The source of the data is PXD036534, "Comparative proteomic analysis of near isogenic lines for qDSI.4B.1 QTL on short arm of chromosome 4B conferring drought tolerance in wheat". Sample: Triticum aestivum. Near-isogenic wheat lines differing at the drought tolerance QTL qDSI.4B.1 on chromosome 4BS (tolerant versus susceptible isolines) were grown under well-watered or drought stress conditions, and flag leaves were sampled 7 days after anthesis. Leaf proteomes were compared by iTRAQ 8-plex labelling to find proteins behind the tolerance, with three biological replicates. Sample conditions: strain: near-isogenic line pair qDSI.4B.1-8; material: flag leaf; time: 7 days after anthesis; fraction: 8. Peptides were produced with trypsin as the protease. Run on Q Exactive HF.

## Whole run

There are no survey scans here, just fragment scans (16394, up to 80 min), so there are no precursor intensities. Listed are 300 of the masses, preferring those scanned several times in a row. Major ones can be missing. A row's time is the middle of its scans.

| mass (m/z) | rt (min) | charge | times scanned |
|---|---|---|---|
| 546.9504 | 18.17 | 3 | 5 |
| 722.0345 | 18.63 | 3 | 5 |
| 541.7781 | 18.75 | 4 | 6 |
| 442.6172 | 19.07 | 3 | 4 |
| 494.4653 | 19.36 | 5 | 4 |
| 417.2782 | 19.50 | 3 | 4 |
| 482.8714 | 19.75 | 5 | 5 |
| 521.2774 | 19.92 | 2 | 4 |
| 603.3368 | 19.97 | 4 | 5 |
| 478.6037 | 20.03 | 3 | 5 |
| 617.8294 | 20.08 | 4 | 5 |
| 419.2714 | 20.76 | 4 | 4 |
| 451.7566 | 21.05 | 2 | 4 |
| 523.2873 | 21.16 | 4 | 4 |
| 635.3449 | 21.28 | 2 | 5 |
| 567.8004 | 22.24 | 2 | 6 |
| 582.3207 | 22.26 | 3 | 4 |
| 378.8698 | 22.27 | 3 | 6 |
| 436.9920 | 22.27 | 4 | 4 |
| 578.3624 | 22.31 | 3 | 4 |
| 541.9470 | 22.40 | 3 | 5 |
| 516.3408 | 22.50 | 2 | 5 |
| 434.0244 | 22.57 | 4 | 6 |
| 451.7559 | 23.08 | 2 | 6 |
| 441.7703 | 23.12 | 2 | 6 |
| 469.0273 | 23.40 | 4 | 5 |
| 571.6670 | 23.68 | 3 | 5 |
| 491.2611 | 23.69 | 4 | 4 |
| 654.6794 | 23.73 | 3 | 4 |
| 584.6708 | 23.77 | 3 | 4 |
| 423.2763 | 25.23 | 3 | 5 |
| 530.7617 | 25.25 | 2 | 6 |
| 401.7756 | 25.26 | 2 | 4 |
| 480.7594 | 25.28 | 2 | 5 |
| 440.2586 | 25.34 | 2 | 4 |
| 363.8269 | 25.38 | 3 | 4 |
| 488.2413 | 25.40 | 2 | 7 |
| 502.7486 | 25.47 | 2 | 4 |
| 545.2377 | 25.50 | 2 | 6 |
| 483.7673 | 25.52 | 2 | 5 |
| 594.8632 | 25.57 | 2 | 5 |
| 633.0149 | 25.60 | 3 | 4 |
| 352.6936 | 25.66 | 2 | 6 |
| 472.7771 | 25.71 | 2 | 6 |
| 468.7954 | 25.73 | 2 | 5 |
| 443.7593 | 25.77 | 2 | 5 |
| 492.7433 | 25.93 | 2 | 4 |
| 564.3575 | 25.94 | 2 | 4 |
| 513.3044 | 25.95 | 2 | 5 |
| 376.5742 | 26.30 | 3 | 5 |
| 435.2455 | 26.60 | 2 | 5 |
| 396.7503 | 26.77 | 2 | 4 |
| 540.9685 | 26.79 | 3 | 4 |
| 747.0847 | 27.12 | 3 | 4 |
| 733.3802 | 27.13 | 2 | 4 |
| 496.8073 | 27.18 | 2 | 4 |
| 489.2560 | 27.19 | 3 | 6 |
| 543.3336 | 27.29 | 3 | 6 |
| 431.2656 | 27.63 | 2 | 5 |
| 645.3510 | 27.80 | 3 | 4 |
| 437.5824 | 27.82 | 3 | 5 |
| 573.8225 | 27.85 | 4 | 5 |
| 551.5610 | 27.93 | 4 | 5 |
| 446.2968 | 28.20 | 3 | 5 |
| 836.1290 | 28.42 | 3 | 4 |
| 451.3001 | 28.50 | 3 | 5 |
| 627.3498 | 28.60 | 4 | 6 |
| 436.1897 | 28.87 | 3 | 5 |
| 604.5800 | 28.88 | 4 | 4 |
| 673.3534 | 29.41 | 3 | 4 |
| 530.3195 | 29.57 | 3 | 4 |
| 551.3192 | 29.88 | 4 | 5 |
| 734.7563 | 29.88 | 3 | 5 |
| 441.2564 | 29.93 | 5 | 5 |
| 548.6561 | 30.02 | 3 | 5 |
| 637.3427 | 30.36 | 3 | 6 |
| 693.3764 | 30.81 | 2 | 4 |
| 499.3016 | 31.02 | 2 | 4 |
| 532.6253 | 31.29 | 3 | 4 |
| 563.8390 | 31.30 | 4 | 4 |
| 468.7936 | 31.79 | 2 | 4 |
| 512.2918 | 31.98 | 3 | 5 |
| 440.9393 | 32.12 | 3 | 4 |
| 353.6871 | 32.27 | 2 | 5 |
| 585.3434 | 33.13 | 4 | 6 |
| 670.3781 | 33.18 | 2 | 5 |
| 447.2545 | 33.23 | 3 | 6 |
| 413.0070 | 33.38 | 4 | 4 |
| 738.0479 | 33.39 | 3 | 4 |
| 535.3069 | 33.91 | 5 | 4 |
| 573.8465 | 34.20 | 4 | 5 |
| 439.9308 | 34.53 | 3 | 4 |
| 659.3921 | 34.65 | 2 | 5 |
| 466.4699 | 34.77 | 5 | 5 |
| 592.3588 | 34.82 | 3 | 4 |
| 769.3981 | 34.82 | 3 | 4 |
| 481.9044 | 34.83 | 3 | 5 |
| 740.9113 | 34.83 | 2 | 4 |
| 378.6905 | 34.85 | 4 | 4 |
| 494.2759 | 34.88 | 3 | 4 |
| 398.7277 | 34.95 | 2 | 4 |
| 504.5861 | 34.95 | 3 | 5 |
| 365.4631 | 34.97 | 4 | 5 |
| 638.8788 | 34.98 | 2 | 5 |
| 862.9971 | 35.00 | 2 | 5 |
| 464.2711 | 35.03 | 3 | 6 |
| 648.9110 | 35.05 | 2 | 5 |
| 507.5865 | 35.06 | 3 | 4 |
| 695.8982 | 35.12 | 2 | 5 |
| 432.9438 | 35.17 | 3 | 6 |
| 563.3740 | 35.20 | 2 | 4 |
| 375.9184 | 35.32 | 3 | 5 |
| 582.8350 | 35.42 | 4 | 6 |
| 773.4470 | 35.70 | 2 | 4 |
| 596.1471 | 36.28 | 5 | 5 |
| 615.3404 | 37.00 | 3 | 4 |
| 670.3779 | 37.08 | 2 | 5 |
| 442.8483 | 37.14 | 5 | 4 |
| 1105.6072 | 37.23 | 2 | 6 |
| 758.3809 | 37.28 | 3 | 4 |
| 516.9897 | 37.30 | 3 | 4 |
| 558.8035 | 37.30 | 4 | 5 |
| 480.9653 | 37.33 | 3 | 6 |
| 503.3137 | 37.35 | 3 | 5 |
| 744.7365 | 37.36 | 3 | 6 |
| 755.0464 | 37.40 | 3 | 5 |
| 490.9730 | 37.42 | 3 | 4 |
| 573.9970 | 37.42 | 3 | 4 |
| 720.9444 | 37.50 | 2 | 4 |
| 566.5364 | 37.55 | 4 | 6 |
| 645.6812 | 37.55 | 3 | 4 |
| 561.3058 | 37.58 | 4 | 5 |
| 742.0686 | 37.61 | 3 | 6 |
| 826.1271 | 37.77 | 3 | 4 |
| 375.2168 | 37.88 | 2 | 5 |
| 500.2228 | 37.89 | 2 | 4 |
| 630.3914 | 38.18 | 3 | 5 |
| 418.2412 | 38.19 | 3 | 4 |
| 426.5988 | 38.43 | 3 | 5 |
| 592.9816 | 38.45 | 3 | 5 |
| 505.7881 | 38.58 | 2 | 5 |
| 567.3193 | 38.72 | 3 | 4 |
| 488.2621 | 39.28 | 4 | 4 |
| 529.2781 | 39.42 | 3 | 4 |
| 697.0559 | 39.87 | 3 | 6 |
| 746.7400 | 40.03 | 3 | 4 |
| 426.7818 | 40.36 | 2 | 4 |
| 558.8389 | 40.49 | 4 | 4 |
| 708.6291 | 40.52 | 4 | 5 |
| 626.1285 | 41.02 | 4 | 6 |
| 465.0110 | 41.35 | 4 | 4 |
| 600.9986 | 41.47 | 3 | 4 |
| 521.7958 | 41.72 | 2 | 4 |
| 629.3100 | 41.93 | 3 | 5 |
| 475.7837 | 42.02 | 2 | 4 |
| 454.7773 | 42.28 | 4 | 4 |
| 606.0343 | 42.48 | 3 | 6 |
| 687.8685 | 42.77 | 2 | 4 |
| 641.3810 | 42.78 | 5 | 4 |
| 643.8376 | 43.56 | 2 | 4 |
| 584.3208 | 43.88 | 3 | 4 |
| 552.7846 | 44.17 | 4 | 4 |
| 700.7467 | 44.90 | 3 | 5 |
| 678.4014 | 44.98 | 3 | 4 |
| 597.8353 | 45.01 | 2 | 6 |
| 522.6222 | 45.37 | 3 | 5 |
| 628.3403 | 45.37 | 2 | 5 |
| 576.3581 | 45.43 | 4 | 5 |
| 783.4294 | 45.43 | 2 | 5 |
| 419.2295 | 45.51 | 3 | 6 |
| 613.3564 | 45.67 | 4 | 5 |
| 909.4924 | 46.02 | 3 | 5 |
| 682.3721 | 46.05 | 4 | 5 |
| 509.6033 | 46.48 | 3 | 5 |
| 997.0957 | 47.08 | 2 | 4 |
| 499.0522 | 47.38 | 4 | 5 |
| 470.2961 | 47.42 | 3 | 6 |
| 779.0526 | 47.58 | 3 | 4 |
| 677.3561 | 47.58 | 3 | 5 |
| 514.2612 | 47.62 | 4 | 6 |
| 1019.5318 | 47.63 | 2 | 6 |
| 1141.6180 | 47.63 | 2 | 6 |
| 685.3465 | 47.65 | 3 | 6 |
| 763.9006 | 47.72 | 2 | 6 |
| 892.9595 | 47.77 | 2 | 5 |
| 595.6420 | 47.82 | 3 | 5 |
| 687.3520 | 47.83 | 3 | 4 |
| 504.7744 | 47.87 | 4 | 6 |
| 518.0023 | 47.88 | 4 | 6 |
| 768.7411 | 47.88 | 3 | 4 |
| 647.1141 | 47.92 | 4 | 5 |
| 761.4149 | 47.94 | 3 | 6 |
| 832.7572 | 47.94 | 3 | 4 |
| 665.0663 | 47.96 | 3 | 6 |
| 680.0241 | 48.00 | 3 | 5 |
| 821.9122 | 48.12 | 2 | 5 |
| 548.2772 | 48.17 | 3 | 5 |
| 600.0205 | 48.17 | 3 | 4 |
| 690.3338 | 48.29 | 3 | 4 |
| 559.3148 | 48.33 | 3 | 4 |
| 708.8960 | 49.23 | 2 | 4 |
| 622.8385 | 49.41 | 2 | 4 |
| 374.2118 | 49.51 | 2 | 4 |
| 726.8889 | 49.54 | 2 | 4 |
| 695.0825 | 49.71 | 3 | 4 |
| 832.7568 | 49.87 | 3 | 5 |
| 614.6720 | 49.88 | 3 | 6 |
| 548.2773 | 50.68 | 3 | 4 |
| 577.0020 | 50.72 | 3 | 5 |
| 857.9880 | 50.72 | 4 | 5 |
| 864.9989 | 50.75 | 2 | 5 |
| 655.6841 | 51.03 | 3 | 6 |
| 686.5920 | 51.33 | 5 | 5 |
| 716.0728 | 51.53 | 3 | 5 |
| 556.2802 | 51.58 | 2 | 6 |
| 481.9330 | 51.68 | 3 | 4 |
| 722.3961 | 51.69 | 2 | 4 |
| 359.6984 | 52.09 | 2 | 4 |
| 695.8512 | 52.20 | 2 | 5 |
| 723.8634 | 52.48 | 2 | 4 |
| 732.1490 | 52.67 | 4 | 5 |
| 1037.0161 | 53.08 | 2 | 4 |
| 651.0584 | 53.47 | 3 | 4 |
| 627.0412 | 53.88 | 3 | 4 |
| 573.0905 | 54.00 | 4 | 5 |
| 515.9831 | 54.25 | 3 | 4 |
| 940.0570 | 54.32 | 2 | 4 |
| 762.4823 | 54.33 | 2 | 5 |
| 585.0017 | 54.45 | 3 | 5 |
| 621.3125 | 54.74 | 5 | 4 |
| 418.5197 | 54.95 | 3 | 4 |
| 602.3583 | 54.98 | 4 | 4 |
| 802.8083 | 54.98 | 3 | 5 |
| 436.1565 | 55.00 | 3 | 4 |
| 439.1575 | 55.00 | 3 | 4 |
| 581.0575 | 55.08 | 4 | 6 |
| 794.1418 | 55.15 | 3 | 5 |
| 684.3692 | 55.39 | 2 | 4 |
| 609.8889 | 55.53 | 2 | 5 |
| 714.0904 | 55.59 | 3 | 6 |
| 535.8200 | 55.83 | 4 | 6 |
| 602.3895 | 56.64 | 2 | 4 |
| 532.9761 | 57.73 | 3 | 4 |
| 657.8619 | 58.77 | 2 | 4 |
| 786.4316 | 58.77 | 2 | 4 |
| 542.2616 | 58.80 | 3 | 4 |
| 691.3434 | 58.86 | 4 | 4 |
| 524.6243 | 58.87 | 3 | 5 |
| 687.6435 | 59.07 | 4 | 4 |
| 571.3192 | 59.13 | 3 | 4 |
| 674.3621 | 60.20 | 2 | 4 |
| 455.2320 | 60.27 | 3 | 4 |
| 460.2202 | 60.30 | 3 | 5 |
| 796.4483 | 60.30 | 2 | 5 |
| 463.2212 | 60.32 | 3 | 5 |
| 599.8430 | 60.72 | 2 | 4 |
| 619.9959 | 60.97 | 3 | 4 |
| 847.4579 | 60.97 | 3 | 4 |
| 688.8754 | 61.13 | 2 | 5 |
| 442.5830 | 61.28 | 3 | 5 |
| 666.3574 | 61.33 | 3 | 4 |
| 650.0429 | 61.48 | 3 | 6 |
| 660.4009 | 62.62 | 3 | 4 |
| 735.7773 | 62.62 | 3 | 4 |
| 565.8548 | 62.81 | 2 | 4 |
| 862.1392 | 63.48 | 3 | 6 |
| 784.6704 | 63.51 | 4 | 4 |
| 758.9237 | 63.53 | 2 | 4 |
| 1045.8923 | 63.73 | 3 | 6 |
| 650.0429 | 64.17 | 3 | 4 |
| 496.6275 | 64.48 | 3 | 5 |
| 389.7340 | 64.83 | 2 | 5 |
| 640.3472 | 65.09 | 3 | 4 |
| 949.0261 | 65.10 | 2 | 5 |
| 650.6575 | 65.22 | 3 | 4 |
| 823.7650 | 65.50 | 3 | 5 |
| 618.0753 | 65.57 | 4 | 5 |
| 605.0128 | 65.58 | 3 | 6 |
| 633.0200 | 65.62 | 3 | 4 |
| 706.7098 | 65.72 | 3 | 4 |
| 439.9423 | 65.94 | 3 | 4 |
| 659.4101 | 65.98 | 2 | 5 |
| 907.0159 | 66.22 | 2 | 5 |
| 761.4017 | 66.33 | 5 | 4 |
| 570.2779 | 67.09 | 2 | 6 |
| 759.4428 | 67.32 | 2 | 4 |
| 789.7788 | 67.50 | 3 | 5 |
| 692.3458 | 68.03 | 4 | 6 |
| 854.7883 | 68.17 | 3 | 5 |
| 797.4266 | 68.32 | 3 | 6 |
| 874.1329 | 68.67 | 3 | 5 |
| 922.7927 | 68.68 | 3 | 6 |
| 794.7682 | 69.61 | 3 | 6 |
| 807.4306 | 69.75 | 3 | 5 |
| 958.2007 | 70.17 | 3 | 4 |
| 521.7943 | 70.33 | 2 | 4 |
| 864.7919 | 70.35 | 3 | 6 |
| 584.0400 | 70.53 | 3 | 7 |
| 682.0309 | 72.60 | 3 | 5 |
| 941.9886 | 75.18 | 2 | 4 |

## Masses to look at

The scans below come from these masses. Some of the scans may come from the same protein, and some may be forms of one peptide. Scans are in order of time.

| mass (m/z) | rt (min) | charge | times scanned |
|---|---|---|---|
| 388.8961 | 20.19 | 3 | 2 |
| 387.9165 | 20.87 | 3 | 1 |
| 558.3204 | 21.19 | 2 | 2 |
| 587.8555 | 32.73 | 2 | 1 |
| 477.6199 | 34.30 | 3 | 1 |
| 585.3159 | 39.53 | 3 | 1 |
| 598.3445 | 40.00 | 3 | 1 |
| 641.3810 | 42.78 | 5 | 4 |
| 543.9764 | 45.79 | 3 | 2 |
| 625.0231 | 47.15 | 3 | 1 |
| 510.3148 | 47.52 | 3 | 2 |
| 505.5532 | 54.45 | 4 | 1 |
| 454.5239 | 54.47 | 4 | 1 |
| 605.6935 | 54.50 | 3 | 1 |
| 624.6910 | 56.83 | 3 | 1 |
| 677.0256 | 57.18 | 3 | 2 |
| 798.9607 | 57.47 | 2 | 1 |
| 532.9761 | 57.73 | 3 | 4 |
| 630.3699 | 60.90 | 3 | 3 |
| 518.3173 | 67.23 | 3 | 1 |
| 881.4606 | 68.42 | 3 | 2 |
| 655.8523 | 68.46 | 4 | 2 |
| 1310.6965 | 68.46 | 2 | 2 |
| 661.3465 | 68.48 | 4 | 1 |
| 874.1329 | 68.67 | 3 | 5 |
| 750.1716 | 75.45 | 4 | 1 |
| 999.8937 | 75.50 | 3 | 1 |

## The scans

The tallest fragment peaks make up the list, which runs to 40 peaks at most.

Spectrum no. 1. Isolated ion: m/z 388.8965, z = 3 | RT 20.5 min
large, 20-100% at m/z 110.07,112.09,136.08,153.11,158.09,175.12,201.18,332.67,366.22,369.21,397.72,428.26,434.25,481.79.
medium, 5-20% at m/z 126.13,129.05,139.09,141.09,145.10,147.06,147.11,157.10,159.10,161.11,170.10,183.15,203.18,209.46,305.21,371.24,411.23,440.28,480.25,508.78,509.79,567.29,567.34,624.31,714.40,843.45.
Sequences that fit: {"(+304.21)-EFRGPVR": "high, 95%"}
Source protein: Malate synthase (LOC123189581, A0A3B6B286)
Fragment annotation: 112.09: R-NH3 immonium; 158.09: y1-NH3; 175.12: y1; 305.21: intact tag; 366.22: y6^2; 369.21: b3^2; 371.24: y3; 397.72: b4^2; 411.23: y4-NH3; 428.26: y4; 434.25: b1; 567.34: y5-NH3; 714.40: y6-NH3

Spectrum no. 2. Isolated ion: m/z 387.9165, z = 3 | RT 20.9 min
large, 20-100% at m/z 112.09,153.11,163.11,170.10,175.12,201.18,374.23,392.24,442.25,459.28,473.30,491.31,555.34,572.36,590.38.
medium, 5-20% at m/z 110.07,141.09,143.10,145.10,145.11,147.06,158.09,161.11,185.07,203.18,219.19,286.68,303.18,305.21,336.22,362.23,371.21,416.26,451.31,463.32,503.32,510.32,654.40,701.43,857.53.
Sequences that fit: {"(+304.21)-SVVLAGRR": "very high, 99%"}
Source protein: Ketol-acid reductoisomerase, chloroplastic (A0A3B6A1F1)
Fragment annotation: 112.09: R-NH3 immonium; 158.09: y1-NH3; 175.12: y1; 286.68: y5^2; 305.21: intact tag; 336.22: y6^2; 371.21: y3-NH3; 392.24: b1; 442.25: y4-NH3; 459.28: y4; 463.32: a2; 473.30: b2-H2O; 491.31: b2; 555.34: y5-NH3; 572.36: y5; 590.38: b3; 654.40: y6-NH3

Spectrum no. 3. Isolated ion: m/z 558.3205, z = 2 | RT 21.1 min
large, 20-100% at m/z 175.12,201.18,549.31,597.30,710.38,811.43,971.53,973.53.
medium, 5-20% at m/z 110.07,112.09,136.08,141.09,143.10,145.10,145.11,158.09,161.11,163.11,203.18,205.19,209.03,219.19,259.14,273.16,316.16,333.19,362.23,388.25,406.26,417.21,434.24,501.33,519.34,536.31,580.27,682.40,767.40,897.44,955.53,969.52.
Sequences that fit: {"(+304.21)-TIYTGTR": "very high, 99%"}
Source protein: ATP synthase subunit alpha, chloroplastic (atpA, P12112)
Fragment annotation: 112.09: R-NH3 immonium; 136.08: Y immonium; 158.09: y1-NH3; 175.12: y1; 259.14: y2-NH3; 316.16: y3-NH3; 333.19: y3; 406.26: b1; 417.21: y4-NH3; 434.24: y4; 501.33: b2-H2O; 519.34: b2; 549.31: precursor-H2O^2; 580.27: y5-NH3; 597.30: y5; 682.40: b3; 710.38: y6

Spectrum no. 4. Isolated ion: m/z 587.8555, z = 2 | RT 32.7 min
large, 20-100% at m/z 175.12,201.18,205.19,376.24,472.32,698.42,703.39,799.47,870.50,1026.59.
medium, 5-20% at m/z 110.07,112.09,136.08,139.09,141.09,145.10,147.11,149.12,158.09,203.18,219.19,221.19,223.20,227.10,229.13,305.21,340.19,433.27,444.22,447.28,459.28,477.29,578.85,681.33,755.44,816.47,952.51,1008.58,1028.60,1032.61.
Sequences that fit: {"(+304.21)-ATPELLAR": "very high, 99%"}
Source protein: Malate synthase (LOC123189581, A0A3B6B286)
Fragment annotation: 112.09: R-NH3 immonium; 158.09: y1-NH3; 175.12: y1; 227.10: int. PE; 229.13: y2-NH3; 305.21: intact tag; 340.19: int. PEL; 376.24: b1; 459.28: b2-H2O; 472.32: y4; 477.29: b2; 578.85: precursor-H2O^2; 698.42: y6; 703.39: b4; 799.47: y7; 816.47: b5

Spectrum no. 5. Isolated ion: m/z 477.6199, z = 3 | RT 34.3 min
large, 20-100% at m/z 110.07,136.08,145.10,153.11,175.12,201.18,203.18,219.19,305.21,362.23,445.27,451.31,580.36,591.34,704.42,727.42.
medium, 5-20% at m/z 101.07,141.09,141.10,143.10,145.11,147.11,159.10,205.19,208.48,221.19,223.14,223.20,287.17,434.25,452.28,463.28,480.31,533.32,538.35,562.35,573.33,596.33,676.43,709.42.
Sequences that fit: {"(+304.21)-GTQLFEK(+304.21)": "very high, 99%"}
Source protein: VOC domain-containing protein (CFC21_060114, A0A9R1GRU5)
Fragment annotation: 101.07: Q immonium; 305.21: intact tag; 362.23: b1; 445.27: b2-H2O; 451.31: y1; 463.28: b2; 562.35: y2-H2O; 573.33: b3-H2O; 580.36: y2; 591.34: b3; 676.43: a4; 704.42: b4; 709.42: y3-H2O; 727.42: y3

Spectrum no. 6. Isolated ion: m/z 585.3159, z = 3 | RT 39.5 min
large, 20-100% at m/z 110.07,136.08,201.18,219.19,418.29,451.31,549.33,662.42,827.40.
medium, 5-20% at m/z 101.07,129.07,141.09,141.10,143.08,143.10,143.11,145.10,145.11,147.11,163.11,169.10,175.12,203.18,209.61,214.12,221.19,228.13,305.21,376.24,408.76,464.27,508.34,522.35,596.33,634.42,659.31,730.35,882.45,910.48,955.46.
Sequences that fit: {"(+304.21)-IMLHQPASAYYR": "very high, 99%"}
Source protein: ATP-dependent Clp protease proteolytic subunit (clpP, P24064)
Fragment annotation: 101.07: Q immonium; 110.07: H immonium; 136.08: Y immonium; 141.10: int. PA-CO; 169.10: int. PA; 175.12: y1; 305.21: intact tag; 418.29: b1; 464.27: b5^2; 549.33: b2; 634.42: a3; 659.31: y5; 662.42: b3; 730.35: y6; 827.40: y7; 955.46: y8

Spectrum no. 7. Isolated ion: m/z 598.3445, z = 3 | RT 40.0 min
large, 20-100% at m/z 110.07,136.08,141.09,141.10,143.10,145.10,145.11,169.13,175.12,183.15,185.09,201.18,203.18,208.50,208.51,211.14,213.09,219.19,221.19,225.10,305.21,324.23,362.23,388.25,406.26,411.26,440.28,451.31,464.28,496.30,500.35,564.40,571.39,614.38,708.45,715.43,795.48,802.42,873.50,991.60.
Sequences that fit: {"(+304.21)-TPSPDPVSHAVLLR": "very high, 99%"}
Source protein: Geranylgeranyl pyrophosphate synthase (LOC123145055, A0A3B6QJ47)
Fragment annotation: 110.07: H immonium; 175.12: y1; 305.21: intact tag; 406.26: b1; 496.30: y9^2; 500.35: y4; 571.39: y5; 708.45: y6; 795.48: y7; 802.42: b5; 991.60: y9

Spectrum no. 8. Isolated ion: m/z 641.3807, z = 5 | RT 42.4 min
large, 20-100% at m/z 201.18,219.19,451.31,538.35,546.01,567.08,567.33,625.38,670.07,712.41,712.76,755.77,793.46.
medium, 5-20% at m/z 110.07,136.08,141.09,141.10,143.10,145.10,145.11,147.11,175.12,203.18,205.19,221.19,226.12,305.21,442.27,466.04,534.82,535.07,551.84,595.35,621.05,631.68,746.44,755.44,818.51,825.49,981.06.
Sequences that fit: {"(+304.21)-HLK(+304.21)DTK(+304.21)PQFQEIISSSK(+304.21)": "very high, 99%"}
Source protein: ATP synthase subunit alpha, chloroplastic (atpA, P12112)
Fragment annotation: 110.07: H immonium; 226.12: int. PQ; 442.27: b1; 451.31: y1; 538.35: y2; 546.01: b6^3; 551.84: b4^2; 621.05: b8^3; 625.38: y3; 670.07: b9^3; 712.41: y4; 712.76: b10^3; 755.77: b11^3; 793.46: b12^3; 818.51: b6^2; 825.49: y5

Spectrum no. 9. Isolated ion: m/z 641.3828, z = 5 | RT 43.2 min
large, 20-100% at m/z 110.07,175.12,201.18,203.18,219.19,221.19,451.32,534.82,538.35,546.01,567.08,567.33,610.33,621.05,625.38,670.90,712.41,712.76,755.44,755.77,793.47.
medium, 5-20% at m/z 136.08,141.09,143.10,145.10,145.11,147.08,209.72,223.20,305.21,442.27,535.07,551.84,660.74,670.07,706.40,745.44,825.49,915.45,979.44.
The same precursor as scan 8. Recurring here: scan 8's b10^3, b11^3, b12^3, y1, y2, y3, y4 and y5.
Sequences that fit: {"(+304.21)-HLK(+304.21)DTK(+304.21)PQFQEIISSSK(+304.21)": "very high, 99%"}
Source protein: ATP synthase subunit alpha, chloroplastic (atpA, P12112)
Fragment annotation: 110.07: H immonium; 305.21: intact tag; 442.27: b1; 451.32: y1; 538.35: y2; 546.01: b6^3; 551.84: b4^2; 621.05: b8^3; 625.38: y3; 670.07: b9^3; 712.41: y4; 712.76: b10^3; 755.77: b11^3; 793.47: b12^3; 825.49: y5

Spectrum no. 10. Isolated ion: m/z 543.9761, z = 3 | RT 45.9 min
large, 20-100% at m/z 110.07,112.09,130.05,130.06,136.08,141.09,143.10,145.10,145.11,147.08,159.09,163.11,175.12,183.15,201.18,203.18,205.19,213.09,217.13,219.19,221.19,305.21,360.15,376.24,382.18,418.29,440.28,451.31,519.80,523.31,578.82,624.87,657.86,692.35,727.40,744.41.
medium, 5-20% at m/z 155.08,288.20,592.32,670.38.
Sequences that fit: no reliable match

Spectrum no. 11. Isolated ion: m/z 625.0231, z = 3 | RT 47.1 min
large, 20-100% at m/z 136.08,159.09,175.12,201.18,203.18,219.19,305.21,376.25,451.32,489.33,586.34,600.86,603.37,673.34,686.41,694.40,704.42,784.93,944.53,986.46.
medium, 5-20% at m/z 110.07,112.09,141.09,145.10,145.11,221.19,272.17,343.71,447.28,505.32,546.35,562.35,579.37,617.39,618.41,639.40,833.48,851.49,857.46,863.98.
Sequences that fit: {"(+304.21)-SLIIRPTDQWPSR": "high, 90%"}
Source protein: Nucleoporin autopeptidase (CFC21_057313, A0A9R1GL04)
Fragment annotation: 112.09: R-NH3 immonium; 159.09: W immonium; 175.12: y1; 305.21: intact tag; 505.32: b2; 600.86: b8^2; 618.41: b3; 673.34: y5; 986.46: y8
Likely co-fragmented peptide: (+304.21)-ALQSFYYDQK(+304.21)/3 at m/z 624.34, with 451.32: y1; 489.33: b2; 579.37: y2; 617.39: b3; 694.40: y3; 704.42: b4; 851.49: b5; 857.46: y4

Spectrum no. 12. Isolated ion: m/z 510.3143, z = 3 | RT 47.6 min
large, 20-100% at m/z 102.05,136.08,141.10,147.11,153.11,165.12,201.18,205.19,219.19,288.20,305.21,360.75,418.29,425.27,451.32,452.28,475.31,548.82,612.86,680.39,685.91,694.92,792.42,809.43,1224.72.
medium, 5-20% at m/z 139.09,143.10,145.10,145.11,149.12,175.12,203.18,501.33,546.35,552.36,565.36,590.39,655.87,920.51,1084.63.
Sequences that fit: {"(+304.21)-FLDELRK(+304.21)": "moderate, 80%"}
Source protein: ATP synthase subunit alpha, chloroplastic (atpA, P12112), if the peptide is right
Fragment annotation: 102.05: E immonium; 305.21: intact tag; 360.75: y3^2; 425.27: y4^2; 451.32: y1; 452.28: b1; 565.36: b2; 590.39: y2-NH3; 680.39: b3; 809.43: b4

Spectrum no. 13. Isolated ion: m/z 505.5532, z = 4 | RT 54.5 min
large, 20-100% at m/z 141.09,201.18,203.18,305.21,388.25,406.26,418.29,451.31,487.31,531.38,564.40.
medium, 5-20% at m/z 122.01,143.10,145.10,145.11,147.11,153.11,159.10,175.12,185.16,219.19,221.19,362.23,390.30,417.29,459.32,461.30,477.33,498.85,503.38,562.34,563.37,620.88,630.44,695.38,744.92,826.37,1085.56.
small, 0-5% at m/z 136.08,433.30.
Sequences that fit: {"(+304.21)-IIVC(+45.99)DEK(+304.21)LK(+304.21)": "high, 90%"}
Source protein: DM2 domain-containing protein (CFC21_064824, A0A9R1H2Y7)
Fragment annotation: 305.21: intact tag; 390.30: a1; 418.29: b1; 433.30: y1-H2O; 451.31: y1; 498.85: y3^2; 503.38: a2; 531.38: b2; 562.34: int. EK(+304.21); 563.37: y4^2; 564.40: y2; 620.88: y5^2; 630.44: b3; 695.38: y6^2; 744.92: y7^2; 826.37: int. C(+45.99)DEK(+304.21)

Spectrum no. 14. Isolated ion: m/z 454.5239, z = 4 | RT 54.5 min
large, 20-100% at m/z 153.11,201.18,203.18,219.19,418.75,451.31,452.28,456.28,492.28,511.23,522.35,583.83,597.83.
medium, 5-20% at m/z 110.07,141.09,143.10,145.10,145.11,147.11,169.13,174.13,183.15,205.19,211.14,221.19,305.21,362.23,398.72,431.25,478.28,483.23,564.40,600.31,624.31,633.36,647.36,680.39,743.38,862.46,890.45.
Sequences that fit: {"(+304.21)-FLDRFPNVAK(+304.21)": "very high, 99%"}
Source protein: Ycf54-like protein (LOC123092236, A0A3B6IPG9)
Fragment annotation: 305.21: intact tag; 418.75: b4^2; 451.31: y1; 452.28: b1; 492.28: b5^2; 522.35: y2; 597.83: b7^2; 647.36: b8^2; 680.39: b3

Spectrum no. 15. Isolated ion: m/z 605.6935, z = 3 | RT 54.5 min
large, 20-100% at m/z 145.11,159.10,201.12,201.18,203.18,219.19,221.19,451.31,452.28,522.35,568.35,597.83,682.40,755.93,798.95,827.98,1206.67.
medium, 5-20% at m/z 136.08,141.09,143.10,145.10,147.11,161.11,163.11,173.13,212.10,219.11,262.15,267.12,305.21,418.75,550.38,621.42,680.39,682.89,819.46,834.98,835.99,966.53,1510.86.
Same neutral mass as scan 14, at another charge and at about the same time. Recurring here: that scan's b1, b3, b4^2, b7^2, y1 and y2.
Sequences that fit: {"(+304.21)-FLDRFPNVAK(+304.21)": "very high, 99%"}
Source protein: Ycf54-like protein (LOC123092236, A0A3B6IPG9)
Fragment annotation: 305.21: intact tag; 418.75: b4^2; 451.31: y1; 452.28: b1; 522.35: y2; 568.35: y7^2; 597.83: b7^2; 621.42: y3; 680.39: b3; 682.40: y9^2; 682.89: b9^2; 819.46: b4-NH3; 966.53: b5-NH3

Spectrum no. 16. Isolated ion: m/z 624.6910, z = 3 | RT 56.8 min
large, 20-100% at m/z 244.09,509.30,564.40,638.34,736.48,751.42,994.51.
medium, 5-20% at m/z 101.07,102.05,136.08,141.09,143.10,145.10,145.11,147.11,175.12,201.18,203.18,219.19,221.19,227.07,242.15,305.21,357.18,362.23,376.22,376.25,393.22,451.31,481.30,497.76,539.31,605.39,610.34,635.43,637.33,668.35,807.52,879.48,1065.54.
Sequences that fit: {"(+304.21)-GFELQDAATAK(+304.21)L": "very high, 99%"}
Source protein: Geranylgeranyl pyrophosphate synthase (LOC123145055, A0A3B6QJ47)
Fragment annotation: 101.07: Q immonium; 102.05: E immonium; 242.15: int. LQ; 244.09: int. QD; 305.21: intact tag; 357.18: int. LQD; 362.23: b1; 481.30: a2; 509.30: b2; 564.40: y2; 605.39: int. TAK(+304.21); 610.34: a3; 635.43: y3; 638.34: b3; 736.48: y4; 751.42: b4; 807.52: y5; 879.48: b5; 994.51: b6; 1065.54: b7

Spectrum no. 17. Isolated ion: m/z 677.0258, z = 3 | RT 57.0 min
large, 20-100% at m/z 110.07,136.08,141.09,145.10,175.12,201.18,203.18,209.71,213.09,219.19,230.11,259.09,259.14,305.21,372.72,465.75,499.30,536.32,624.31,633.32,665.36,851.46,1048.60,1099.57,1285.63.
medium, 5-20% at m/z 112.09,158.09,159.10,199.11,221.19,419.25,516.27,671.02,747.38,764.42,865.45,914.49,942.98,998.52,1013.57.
Sequences that fit: {"(+304.21)-ARPDADTFSVEFLTR": "very high, 99%"}
Source protein: Uncharacterized protein (LOC123130791, A0A3B6NST4)
Fragment annotation: 112.09: R-NH3 immonium; 158.09: y1-NH3; 175.12: y1; 213.09: int. PD; 259.14: y2-NH3; 372.72: b4^2; 465.75: b6^2; 516.27: b7^2; 536.32: y4; 624.31: b9-H2O^2; 633.32: b9^2; 665.36: y5; 671.02: precursor-H2O^3; 747.38: b11^2; 764.42: y6; 851.46: y7; 998.52: y8; 1099.57: y9; 1285.63: y11

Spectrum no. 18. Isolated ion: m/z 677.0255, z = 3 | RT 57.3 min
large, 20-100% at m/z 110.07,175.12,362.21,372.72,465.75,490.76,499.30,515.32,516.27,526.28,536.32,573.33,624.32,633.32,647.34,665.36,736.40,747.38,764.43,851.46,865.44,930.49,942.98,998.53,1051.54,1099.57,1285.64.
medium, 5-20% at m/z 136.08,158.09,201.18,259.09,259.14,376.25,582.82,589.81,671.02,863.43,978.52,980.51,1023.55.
Same precursor as scan 17 and at about the same time. Recurring here: scan 17's y1, y4, y5, y6, y7, y8, y9 and y11.
Sequences that fit: {"(+304.21)-ARPDADTFSVEFLTR": "very high, 99%"}
Source protein: Uncharacterized protein (LOC123130791, A0A3B6NST4)
Fragment annotation: 158.09: y1-NH3; 175.12: y1; 259.14: y2-NH3; 362.21: int. FLT; 372.72: b4^2; 376.25: b1; 465.75: b6^2; 490.76: y8-H2O^2; 515.32: b2-NH3; 516.27: b7^2; 536.32: y4; 589.81: b8^2; 624.32: b9-H2O^2; 633.32: b9^2; 665.36: y5; 671.02: precursor-H2O^3; 747.38: b11^2; 764.43: y6; 851.46: y7; 930.49: b6; 980.51: y8-H2O; 998.53: y8; 1099.57: y9; 1285.64: y11

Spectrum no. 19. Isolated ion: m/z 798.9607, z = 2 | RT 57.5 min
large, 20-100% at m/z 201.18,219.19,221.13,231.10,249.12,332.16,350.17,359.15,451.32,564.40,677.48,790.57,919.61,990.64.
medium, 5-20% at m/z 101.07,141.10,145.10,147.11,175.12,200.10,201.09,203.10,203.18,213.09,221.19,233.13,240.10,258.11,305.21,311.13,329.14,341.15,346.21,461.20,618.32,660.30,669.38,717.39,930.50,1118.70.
Sequences that fit: {"TFTEQAEILLK(+304.21)": "very high, 99%"}
Source protein: ATP synthase subunit alpha, chloroplastic (atpA, P12112)
Fragment annotation: 101.07: Q immonium; 200.10: int. QA; 201.09: int. AE; 203.10: int. TE-CO; 213.09: int. TE-H2O; 221.13: a2; 231.10: int. TE; 240.10: int. EQ-H2O; 249.12: b2; 258.11: int. EQ; 305.21: intact tag; 311.13: int. EQA-H2O; 329.14: int. EQA; 332.16: b3-H2O; 341.15: int. TEQ-H2O; 350.17: b3; 359.15: int. TEQ; 451.32: y1; 461.20: b4-H2O; 564.40: y2; 660.30: b6-H2O; 677.48: y3; 790.57: y4; 919.61: y5; 990.64: y6; 1118.70: y7

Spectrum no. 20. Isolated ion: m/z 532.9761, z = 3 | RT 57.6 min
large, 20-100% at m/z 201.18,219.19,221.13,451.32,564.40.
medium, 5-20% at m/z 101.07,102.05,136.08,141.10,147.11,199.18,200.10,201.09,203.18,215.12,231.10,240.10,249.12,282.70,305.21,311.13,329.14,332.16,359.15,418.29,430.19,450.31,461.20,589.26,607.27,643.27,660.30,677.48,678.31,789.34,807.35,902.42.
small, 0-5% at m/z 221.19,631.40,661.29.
Same neutral mass as scan 19, in a different charge state and at about the same time. Shared peaks include scan 19's b2, y1, y2 and y3.
Sequences that fit: {"TFTEQAEILLK(+304.21)": "very high, 99%"}
Source protein: ATP synthase subunit alpha, chloroplastic (atpA, P12112)
Fragment annotation: 101.07: Q immonium; 102.05: E immonium; 200.10: int. QA; 201.09: int. AE; 221.13: a2; 231.10: int. TE; 249.12: b2; 282.70: y2^2; 311.13: int. EQA-H2O; 329.14: int. EQA; 332.16: b3-H2O; 359.15: int. TEQ; 430.19: int. TEQA; 451.32: y1; 461.20: b4-H2O; 564.40: y2; 589.26: b5-H2O; 607.27: b5; 660.30: b6-H2O; 677.48: y3; 678.31: b6; 789.34: b7-H2O; 807.35: b7; 902.42: b8-H2O

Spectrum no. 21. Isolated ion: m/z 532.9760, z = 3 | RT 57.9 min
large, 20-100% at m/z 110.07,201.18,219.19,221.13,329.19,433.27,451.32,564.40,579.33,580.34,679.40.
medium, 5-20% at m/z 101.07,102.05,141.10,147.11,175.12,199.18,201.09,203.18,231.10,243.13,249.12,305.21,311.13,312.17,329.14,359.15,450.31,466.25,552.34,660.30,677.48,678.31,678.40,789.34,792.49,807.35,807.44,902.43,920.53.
The same precursor as scan 20 and at about the same time. Shared peaks include scan 20's b2, b6, b7, y1, y2 and y3.
Sequences that fit: {"TFTEQAEILLK(+304.21)": "very high, 99%"}
Source protein: ATP synthase subunit alpha, chloroplastic (atpA, P12112)
Fragment annotation: 101.07: Q immonium; 102.05: E immonium; 221.13: a2; 249.12: b2; 305.21: intact tag; 311.13: int. EQA-H2O; 329.14: int. EQA; 359.15: int. TEQ; 451.32: y1; 564.40: y2; 660.30: b6-H2O; 677.48: y3; 678.31: b6; 789.34: b7-H2O; 807.35: b7; 902.43: b8-H2O

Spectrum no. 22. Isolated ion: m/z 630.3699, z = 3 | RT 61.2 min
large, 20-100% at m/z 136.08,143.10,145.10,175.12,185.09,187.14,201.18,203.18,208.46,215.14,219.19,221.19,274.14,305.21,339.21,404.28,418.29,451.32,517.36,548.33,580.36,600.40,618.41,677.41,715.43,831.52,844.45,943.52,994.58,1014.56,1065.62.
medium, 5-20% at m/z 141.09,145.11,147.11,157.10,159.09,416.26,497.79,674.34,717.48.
Sequences that fit: {"(+304.21)-VLTVNYAFPEK(+304.21)": "very high, 99%"}
Source protein: RCD1 WWE domain-containing protein (CFC21_096797, A0A9R1LT50)
Fragment annotation: 136.08: Y immonium; 305.21: intact tag; 339.21: y3^2; 404.28: b1; 451.32: y1; 517.36: b2; 580.36: y2; 600.40: b3-H2O; 618.41: b3; 677.41: y3; 717.48: b4; 831.52: b5; 994.58: b6; 1065.62: b7

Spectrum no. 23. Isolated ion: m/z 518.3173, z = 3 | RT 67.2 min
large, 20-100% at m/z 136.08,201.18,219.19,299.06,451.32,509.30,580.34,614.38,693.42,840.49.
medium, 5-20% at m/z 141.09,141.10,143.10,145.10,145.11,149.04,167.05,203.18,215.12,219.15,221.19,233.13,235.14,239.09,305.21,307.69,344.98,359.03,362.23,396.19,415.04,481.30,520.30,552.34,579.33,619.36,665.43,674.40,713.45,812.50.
Sequences that fit: {"(+304.21)-GFALFVYK(+304.21)": "very high, 99%"}
Source protein: RRM domain-containing protein (LOC123190856, A0A3B6B7Q9)
Fragment annotation: 136.08: Y immonium; 305.21: intact tag; 307.69: y2^2; 362.23: b1; 451.32: y1; 481.30: a2; 509.30: b2; 552.34: a3; 580.34: b3; 614.38: y2; 665.43: a4; 693.42: b4; 713.45: y3; 812.50: a5; 840.49: b5

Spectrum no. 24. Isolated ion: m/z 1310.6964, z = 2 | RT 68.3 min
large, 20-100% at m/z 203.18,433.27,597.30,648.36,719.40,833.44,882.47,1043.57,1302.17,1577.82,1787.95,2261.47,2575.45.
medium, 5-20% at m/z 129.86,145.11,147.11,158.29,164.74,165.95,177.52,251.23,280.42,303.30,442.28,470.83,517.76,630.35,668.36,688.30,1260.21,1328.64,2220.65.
Sequences that fit: {"(+304.21)-QSQANPLPVEEQIATIYTGTR": "high, 90%"}
Source protein: ATP synthase subunit alpha, chloroplastic (atpA, P12112)
Fragment annotation: 433.27: b1; 597.30: y5; 630.35: b3-H2O; 648.36: b3; 719.40: b4; 833.44: b5; 882.47: y8; 1043.57: b7; 1302.17: precursor-NH3^2; 1577.82: y14; 1787.95: y16

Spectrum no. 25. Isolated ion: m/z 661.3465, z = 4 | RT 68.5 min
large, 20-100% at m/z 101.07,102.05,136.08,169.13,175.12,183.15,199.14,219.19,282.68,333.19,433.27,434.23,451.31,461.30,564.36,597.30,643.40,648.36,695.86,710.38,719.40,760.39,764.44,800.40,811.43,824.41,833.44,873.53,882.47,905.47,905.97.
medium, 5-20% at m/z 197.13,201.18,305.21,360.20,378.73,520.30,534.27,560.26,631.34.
Relative to scan 24, this peptide measures about 21.98 Da heavier. Recurring here: scan 24's b1, b3, b4, b5, y5 and y8.
Sequences that fit: {"(+304.21)-QSQANPLPVEEQIATIYTGTR + a sodium ion in place of a proton (+21.982 Da) (site open)": "high, 90%"}
Source protein: ATP synthase subunit alpha, chloroplastic (atpA, P12112)
Fragment annotation: 101.07: Q immonium; 102.05: E immonium; 136.08: Y immonium; 169.13: int. PV-CO; 175.12: y1; 197.13: int. PV; 333.19: y3; 433.27: b1; 434.23: y4; 520.30: b2; 597.30: y5; 631.34: b3-NH3; 648.36: b3; 710.38: y6; 719.40: b4; 800.40: y14^2; 811.43: y7; 833.44: b5; 882.47: y8; 905.47: y16^2; 905.97: y16^2 isotope

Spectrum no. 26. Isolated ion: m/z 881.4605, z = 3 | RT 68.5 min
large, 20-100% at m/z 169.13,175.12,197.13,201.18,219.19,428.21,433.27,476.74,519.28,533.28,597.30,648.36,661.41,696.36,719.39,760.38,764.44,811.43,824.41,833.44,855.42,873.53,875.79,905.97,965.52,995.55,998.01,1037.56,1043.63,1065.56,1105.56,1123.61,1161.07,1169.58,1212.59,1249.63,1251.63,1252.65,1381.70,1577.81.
Same neutral mass and time as scan 25, whose b3, b4, b5, y5 and y7 are here too. So it is probably the same peptide, though this scan can't settle it alone.
Sequences that fit: unknown

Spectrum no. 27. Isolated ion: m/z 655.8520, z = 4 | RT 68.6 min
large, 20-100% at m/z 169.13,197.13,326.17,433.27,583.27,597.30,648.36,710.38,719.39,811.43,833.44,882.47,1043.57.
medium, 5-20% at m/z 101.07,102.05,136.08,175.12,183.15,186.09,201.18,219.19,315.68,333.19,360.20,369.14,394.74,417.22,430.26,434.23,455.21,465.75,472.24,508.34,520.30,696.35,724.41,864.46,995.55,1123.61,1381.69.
Same neutral mass as scan 24, in a different charge state and at about the same time. Recurring here: that scan's b1, b3, b4, b5, b7, y5 and y8.
Sequences that fit: {"(+304.21)-QSQANPLPVEEQIATIYTGTR": "very high, 99%"}
Source protein: ATP synthase subunit alpha, chloroplastic (atpA, P12112)
Fragment annotation: 101.07: Q immonium; 102.05: E immonium; 136.08: Y immonium; 169.13: int. PV-CO; 175.12: y1; 186.09: int. AN; 197.13: int. PV; 326.17: int. PVE; 333.19: y3; 433.27: b1; 434.23: y4; 455.21: int. PVEE; 520.30: b2; 583.27: int. PVEEQ; 597.30: y5; 648.36: b3; 696.35: int. PVEEQI; 710.38: y6; 719.39: b4; 811.43: y7; 833.44: b5; 864.46: y8-H2O; 882.47: y8; 995.55: y9; 1043.57: b7; 1123.61: y10; 1381.69: y12

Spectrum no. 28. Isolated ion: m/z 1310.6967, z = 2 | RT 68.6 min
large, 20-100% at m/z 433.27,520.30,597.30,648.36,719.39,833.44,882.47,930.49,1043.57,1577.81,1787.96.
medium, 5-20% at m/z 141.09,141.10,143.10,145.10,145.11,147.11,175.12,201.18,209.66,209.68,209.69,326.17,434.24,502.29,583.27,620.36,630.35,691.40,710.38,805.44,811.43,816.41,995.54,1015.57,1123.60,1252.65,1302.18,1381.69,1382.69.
The same neutral mass as scan 27, in a different charge state and at about the same time. Shared peaks include that scan's y4, y5, y6, y7, y8, y9, y10 and y12.
Sequences that fit: {"(+304.21)-QSQANPLPVEEQIATIYTGTR": "very high, 99%"}
Source protein: ATP synthase subunit alpha, chloroplastic (atpA, P12112)
Fragment annotation: 175.12: y1; 326.17: int. PVE; 433.27: b1; 434.24: y4; 502.29: b2-H2O; 520.30: b2; 583.27: int. PVEEQ; 597.30: y5; 620.36: a3; 630.35: b3-H2O; 648.36: b3; 691.40: a4; 710.38: y6; 719.39: b4; 805.44: a5; 811.43: y7; 816.41: b5-NH3; 833.44: b5; 882.47: y8; 930.49: b6; 995.54: y9; 1015.57: a7; 1043.57: b7; 1123.60: y10; 1252.65: y11; 1302.18: precursor-NH3^2; 1381.69: y12; 1382.69: y12 isotope; 1577.81: y14; 1787.96: y16

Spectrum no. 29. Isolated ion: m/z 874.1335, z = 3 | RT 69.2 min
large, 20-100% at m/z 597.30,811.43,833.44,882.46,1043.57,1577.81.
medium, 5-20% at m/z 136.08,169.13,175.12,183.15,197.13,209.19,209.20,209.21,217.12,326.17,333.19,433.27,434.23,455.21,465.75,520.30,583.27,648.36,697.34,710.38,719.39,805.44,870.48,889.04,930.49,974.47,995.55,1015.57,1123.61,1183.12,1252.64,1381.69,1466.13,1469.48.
The same neutral mass as scan 28, in a different charge state. The peaks in common include scan 28's y6, y7, y8, y9, y10, y11, y12 and y14.
Sequences that fit: {"(+304.21)-QSQANPLPVEEQIATIYTGTR": "very high, 99%"}
Source protein: ATP synthase subunit alpha, chloroplastic (atpA, P12112)
Fragment annotation: 136.08: Y immonium; 169.13: int. PV-CO; 175.12: y1; 197.13: int. PV; 326.17: int. PVE; 333.19: y3; 433.27: b1; 434.23: y4; 455.21: int. PVEE; 520.30: b2; 583.27: int. PVEEQ; 597.30: y5; 648.36: b3; 710.38: y6; 719.39: b4; 811.43: y7; 833.44: b5; 882.46: y8; 930.49: b6; 995.55: y9; 1015.57: a7; 1043.57: b7; 1123.61: y10; 1252.64: y11; 1381.69: y12; 1577.81: y14

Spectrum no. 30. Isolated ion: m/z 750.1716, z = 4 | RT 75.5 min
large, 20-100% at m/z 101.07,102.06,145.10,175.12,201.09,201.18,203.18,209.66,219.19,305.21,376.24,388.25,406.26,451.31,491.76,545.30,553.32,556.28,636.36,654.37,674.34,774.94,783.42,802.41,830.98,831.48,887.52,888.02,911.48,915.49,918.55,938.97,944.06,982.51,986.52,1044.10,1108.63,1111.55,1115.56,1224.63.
Sequences that fit: {"(+304.21)-TFTEQAEILLK(+304.21)EAIQEQLER": "very high, 99%"}
Source protein: ATP synthase subunit alpha, chloroplastic (atpA, P12112)
Fragment annotation: 101.07: Q immonium; 102.06: E immonium; 175.12: y1; 201.09: int. AE; 305.21: intact tag; 406.26: b1; 545.30: y4; 553.32: b2; 636.36: b3-H2O; 654.37: b3; 674.34: y5; 783.42: b4; 802.41: y6; 830.98: y11^2; 831.48: y11^2 isotope; 887.52: y12^2; 888.02: y12^2 isotope; 911.48: b5; 915.49: y7; 944.06: y13^2; 982.51: b6; 986.52: y8; 1044.10: y15^2; 1111.55: b7; 1115.56: y9; 1224.63: b8

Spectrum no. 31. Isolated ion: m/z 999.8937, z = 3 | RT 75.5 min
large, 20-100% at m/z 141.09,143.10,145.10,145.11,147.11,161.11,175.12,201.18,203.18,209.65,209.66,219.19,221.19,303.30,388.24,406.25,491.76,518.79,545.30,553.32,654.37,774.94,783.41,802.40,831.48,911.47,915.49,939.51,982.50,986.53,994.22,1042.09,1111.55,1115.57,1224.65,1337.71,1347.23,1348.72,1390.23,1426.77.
Same neutral mass as scan 30, at another charge and at about the same time. Shared peaks include that scan's b7, b8, y1, y4, y6, y7, y8 and y9.
Sequences that fit: {"(+304.21)-TFTEQAEILLK(+304.21)EAIQEQLER": "very high, 99%"}
Source protein: ATP synthase subunit alpha, chloroplastic (atpA, P12112)
Fragment annotation: 175.12: y1; 406.25: b1; 545.30: y4; 553.32: b2; 654.37: b3; 783.41: b4; 802.40: y6; 911.47: b5; 915.49: y7; 982.50: b6; 986.53: y8; 994.22: precursor-NH3^3; 1042.09: b13^2; 1111.55: b7; 1115.57: y9; 1224.65: b8; 1337.71: b9

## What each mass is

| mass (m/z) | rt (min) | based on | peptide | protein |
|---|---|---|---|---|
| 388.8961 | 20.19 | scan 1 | (+304.21)-EFRGPVR | Malate synthase (A0A3B6B286) |
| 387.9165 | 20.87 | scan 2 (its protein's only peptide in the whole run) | (+304.21)-SVVLAGRR | Ketol-acid reductoisomerase, chloroplastic (A0A3B6A1F1) (rests on one peptide) |
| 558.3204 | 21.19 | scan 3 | (+304.21)-TIYTGTR | atpA |
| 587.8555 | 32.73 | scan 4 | (+304.21)-ATPELLAR | Malate synthase (A0A3B6B286) |
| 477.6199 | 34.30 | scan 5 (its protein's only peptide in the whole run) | (+304.21)-GTQLFEK(+304.21) | VOC domain-containing protein (A0A9R1GRU5) (rests on one peptide) |
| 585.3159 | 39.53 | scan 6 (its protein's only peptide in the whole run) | (+304.21)-IMLHQPASAYYR | clpP (rests on one peptide) |
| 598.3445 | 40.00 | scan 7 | (+304.21)-TPSPDPVSHAVLLR | Geranylgeranyl pyrophosphate synthase (A0A3B6QJ47) |
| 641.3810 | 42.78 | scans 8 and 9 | (+304.21)-HLK(+304.21)DTK(+304.21)PQFQEIISSSK(+304.21) | atpA |
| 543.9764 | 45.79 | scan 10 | unknown | - |
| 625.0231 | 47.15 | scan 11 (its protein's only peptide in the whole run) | (+304.21)-SLIIRPTDQWPSR | Nucleoporin autopeptidase (A0A9R1GL04) (rests on one peptide) |
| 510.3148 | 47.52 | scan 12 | (+304.21)-FLDELRK(+304.21) (uncertain) | atpA, if the peptide is right |
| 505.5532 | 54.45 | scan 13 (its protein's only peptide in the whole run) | (+304.21)-IIVC(+45.99)DEK(+304.21)LK(+304.21) | DM2 domain-containing protein (A0A9R1H2Y7) (rests on one peptide) |
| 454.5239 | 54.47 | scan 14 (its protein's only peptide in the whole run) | (+304.21)-FLDRFPNVAK(+304.21) | Ycf54-like protein (A0A3B6IPG9) (rests on one peptide) |
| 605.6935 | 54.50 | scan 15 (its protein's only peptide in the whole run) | (+304.21)-FLDRFPNVAK(+304.21) | Ycf54-like protein (A0A3B6IPG9) (rests on one peptide) |
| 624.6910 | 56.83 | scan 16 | (+304.21)-GFELQDAATAK(+304.21)L | Geranylgeranyl pyrophosphate synthase (A0A3B6QJ47) |
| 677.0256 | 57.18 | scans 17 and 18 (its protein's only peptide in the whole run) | (+304.21)-ARPDADTFSVEFLTR | Uncharacterized protein (A0A3B6NST4) (rests on one peptide) |
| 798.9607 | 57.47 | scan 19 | TFTEQAEILLK(+304.21) | atpA |
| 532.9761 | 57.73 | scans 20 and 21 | TFTEQAEILLK(+304.21) | atpA |
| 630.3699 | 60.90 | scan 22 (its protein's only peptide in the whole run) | (+304.21)-VLTVNYAFPEK(+304.21) | RCD1 WWE domain-containing protein (A0A9R1LT50) (rests on one peptide) |
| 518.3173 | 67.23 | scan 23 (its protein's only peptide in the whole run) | (+304.21)-GFALFVYK(+304.21) | RRM domain-containing protein (A0A3B6B7Q9) (rests on one peptide) |
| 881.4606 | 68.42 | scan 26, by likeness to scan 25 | (+304.21)-QSQANPLPVEEQIATIYTGTR with a sodium ion in place of a proton (+21.982 Da) (unlocalised) | atpA |
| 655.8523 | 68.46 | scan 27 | (+304.21)-QSQANPLPVEEQIATIYTGTR | atpA |
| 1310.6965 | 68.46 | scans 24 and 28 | (+304.21)-QSQANPLPVEEQIATIYTGTR | atpA |
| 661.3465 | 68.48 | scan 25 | (+304.21)-QSQANPLPVEEQIATIYTGTR with a sodium ion in place of a proton (+21.982 Da) (unlocalised) | atpA |
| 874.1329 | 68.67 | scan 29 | (+304.21)-QSQANPLPVEEQIATIYTGTR | atpA |
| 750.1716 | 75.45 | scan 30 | (+304.21)-TFTEQAEILLK(+304.21)EAIQEQLER | atpA |
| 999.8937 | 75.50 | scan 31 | (+304.21)-TFTEQAEILLK(+304.21)EAIQEQLER | atpA |

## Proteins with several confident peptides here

- Scans 1 and 4: 2 peptides of Malate synthase (LOC123189581, A0A3B6B286). These scans cover residues 49-55 and 493-500 of its 563 residues.
- Scans 3, 8, 9, 19, 20, 21, 24, 25, 27, 28, 29, 30 and 31: 5 peptides of ATP synthase subunit alpha, chloroplastic (atpA, P12112). These scans cover residues 423-443 and 464-500 of its 504 residues. Scan 12 may belong here too.
- Scans 7 and 16: 2 peptides of Geranylgeranyl pyrophosphate synthase (LOC123145055, A0A3B6QJ47). These scans cover residues 175-188 and 335-346 of its 346 residues.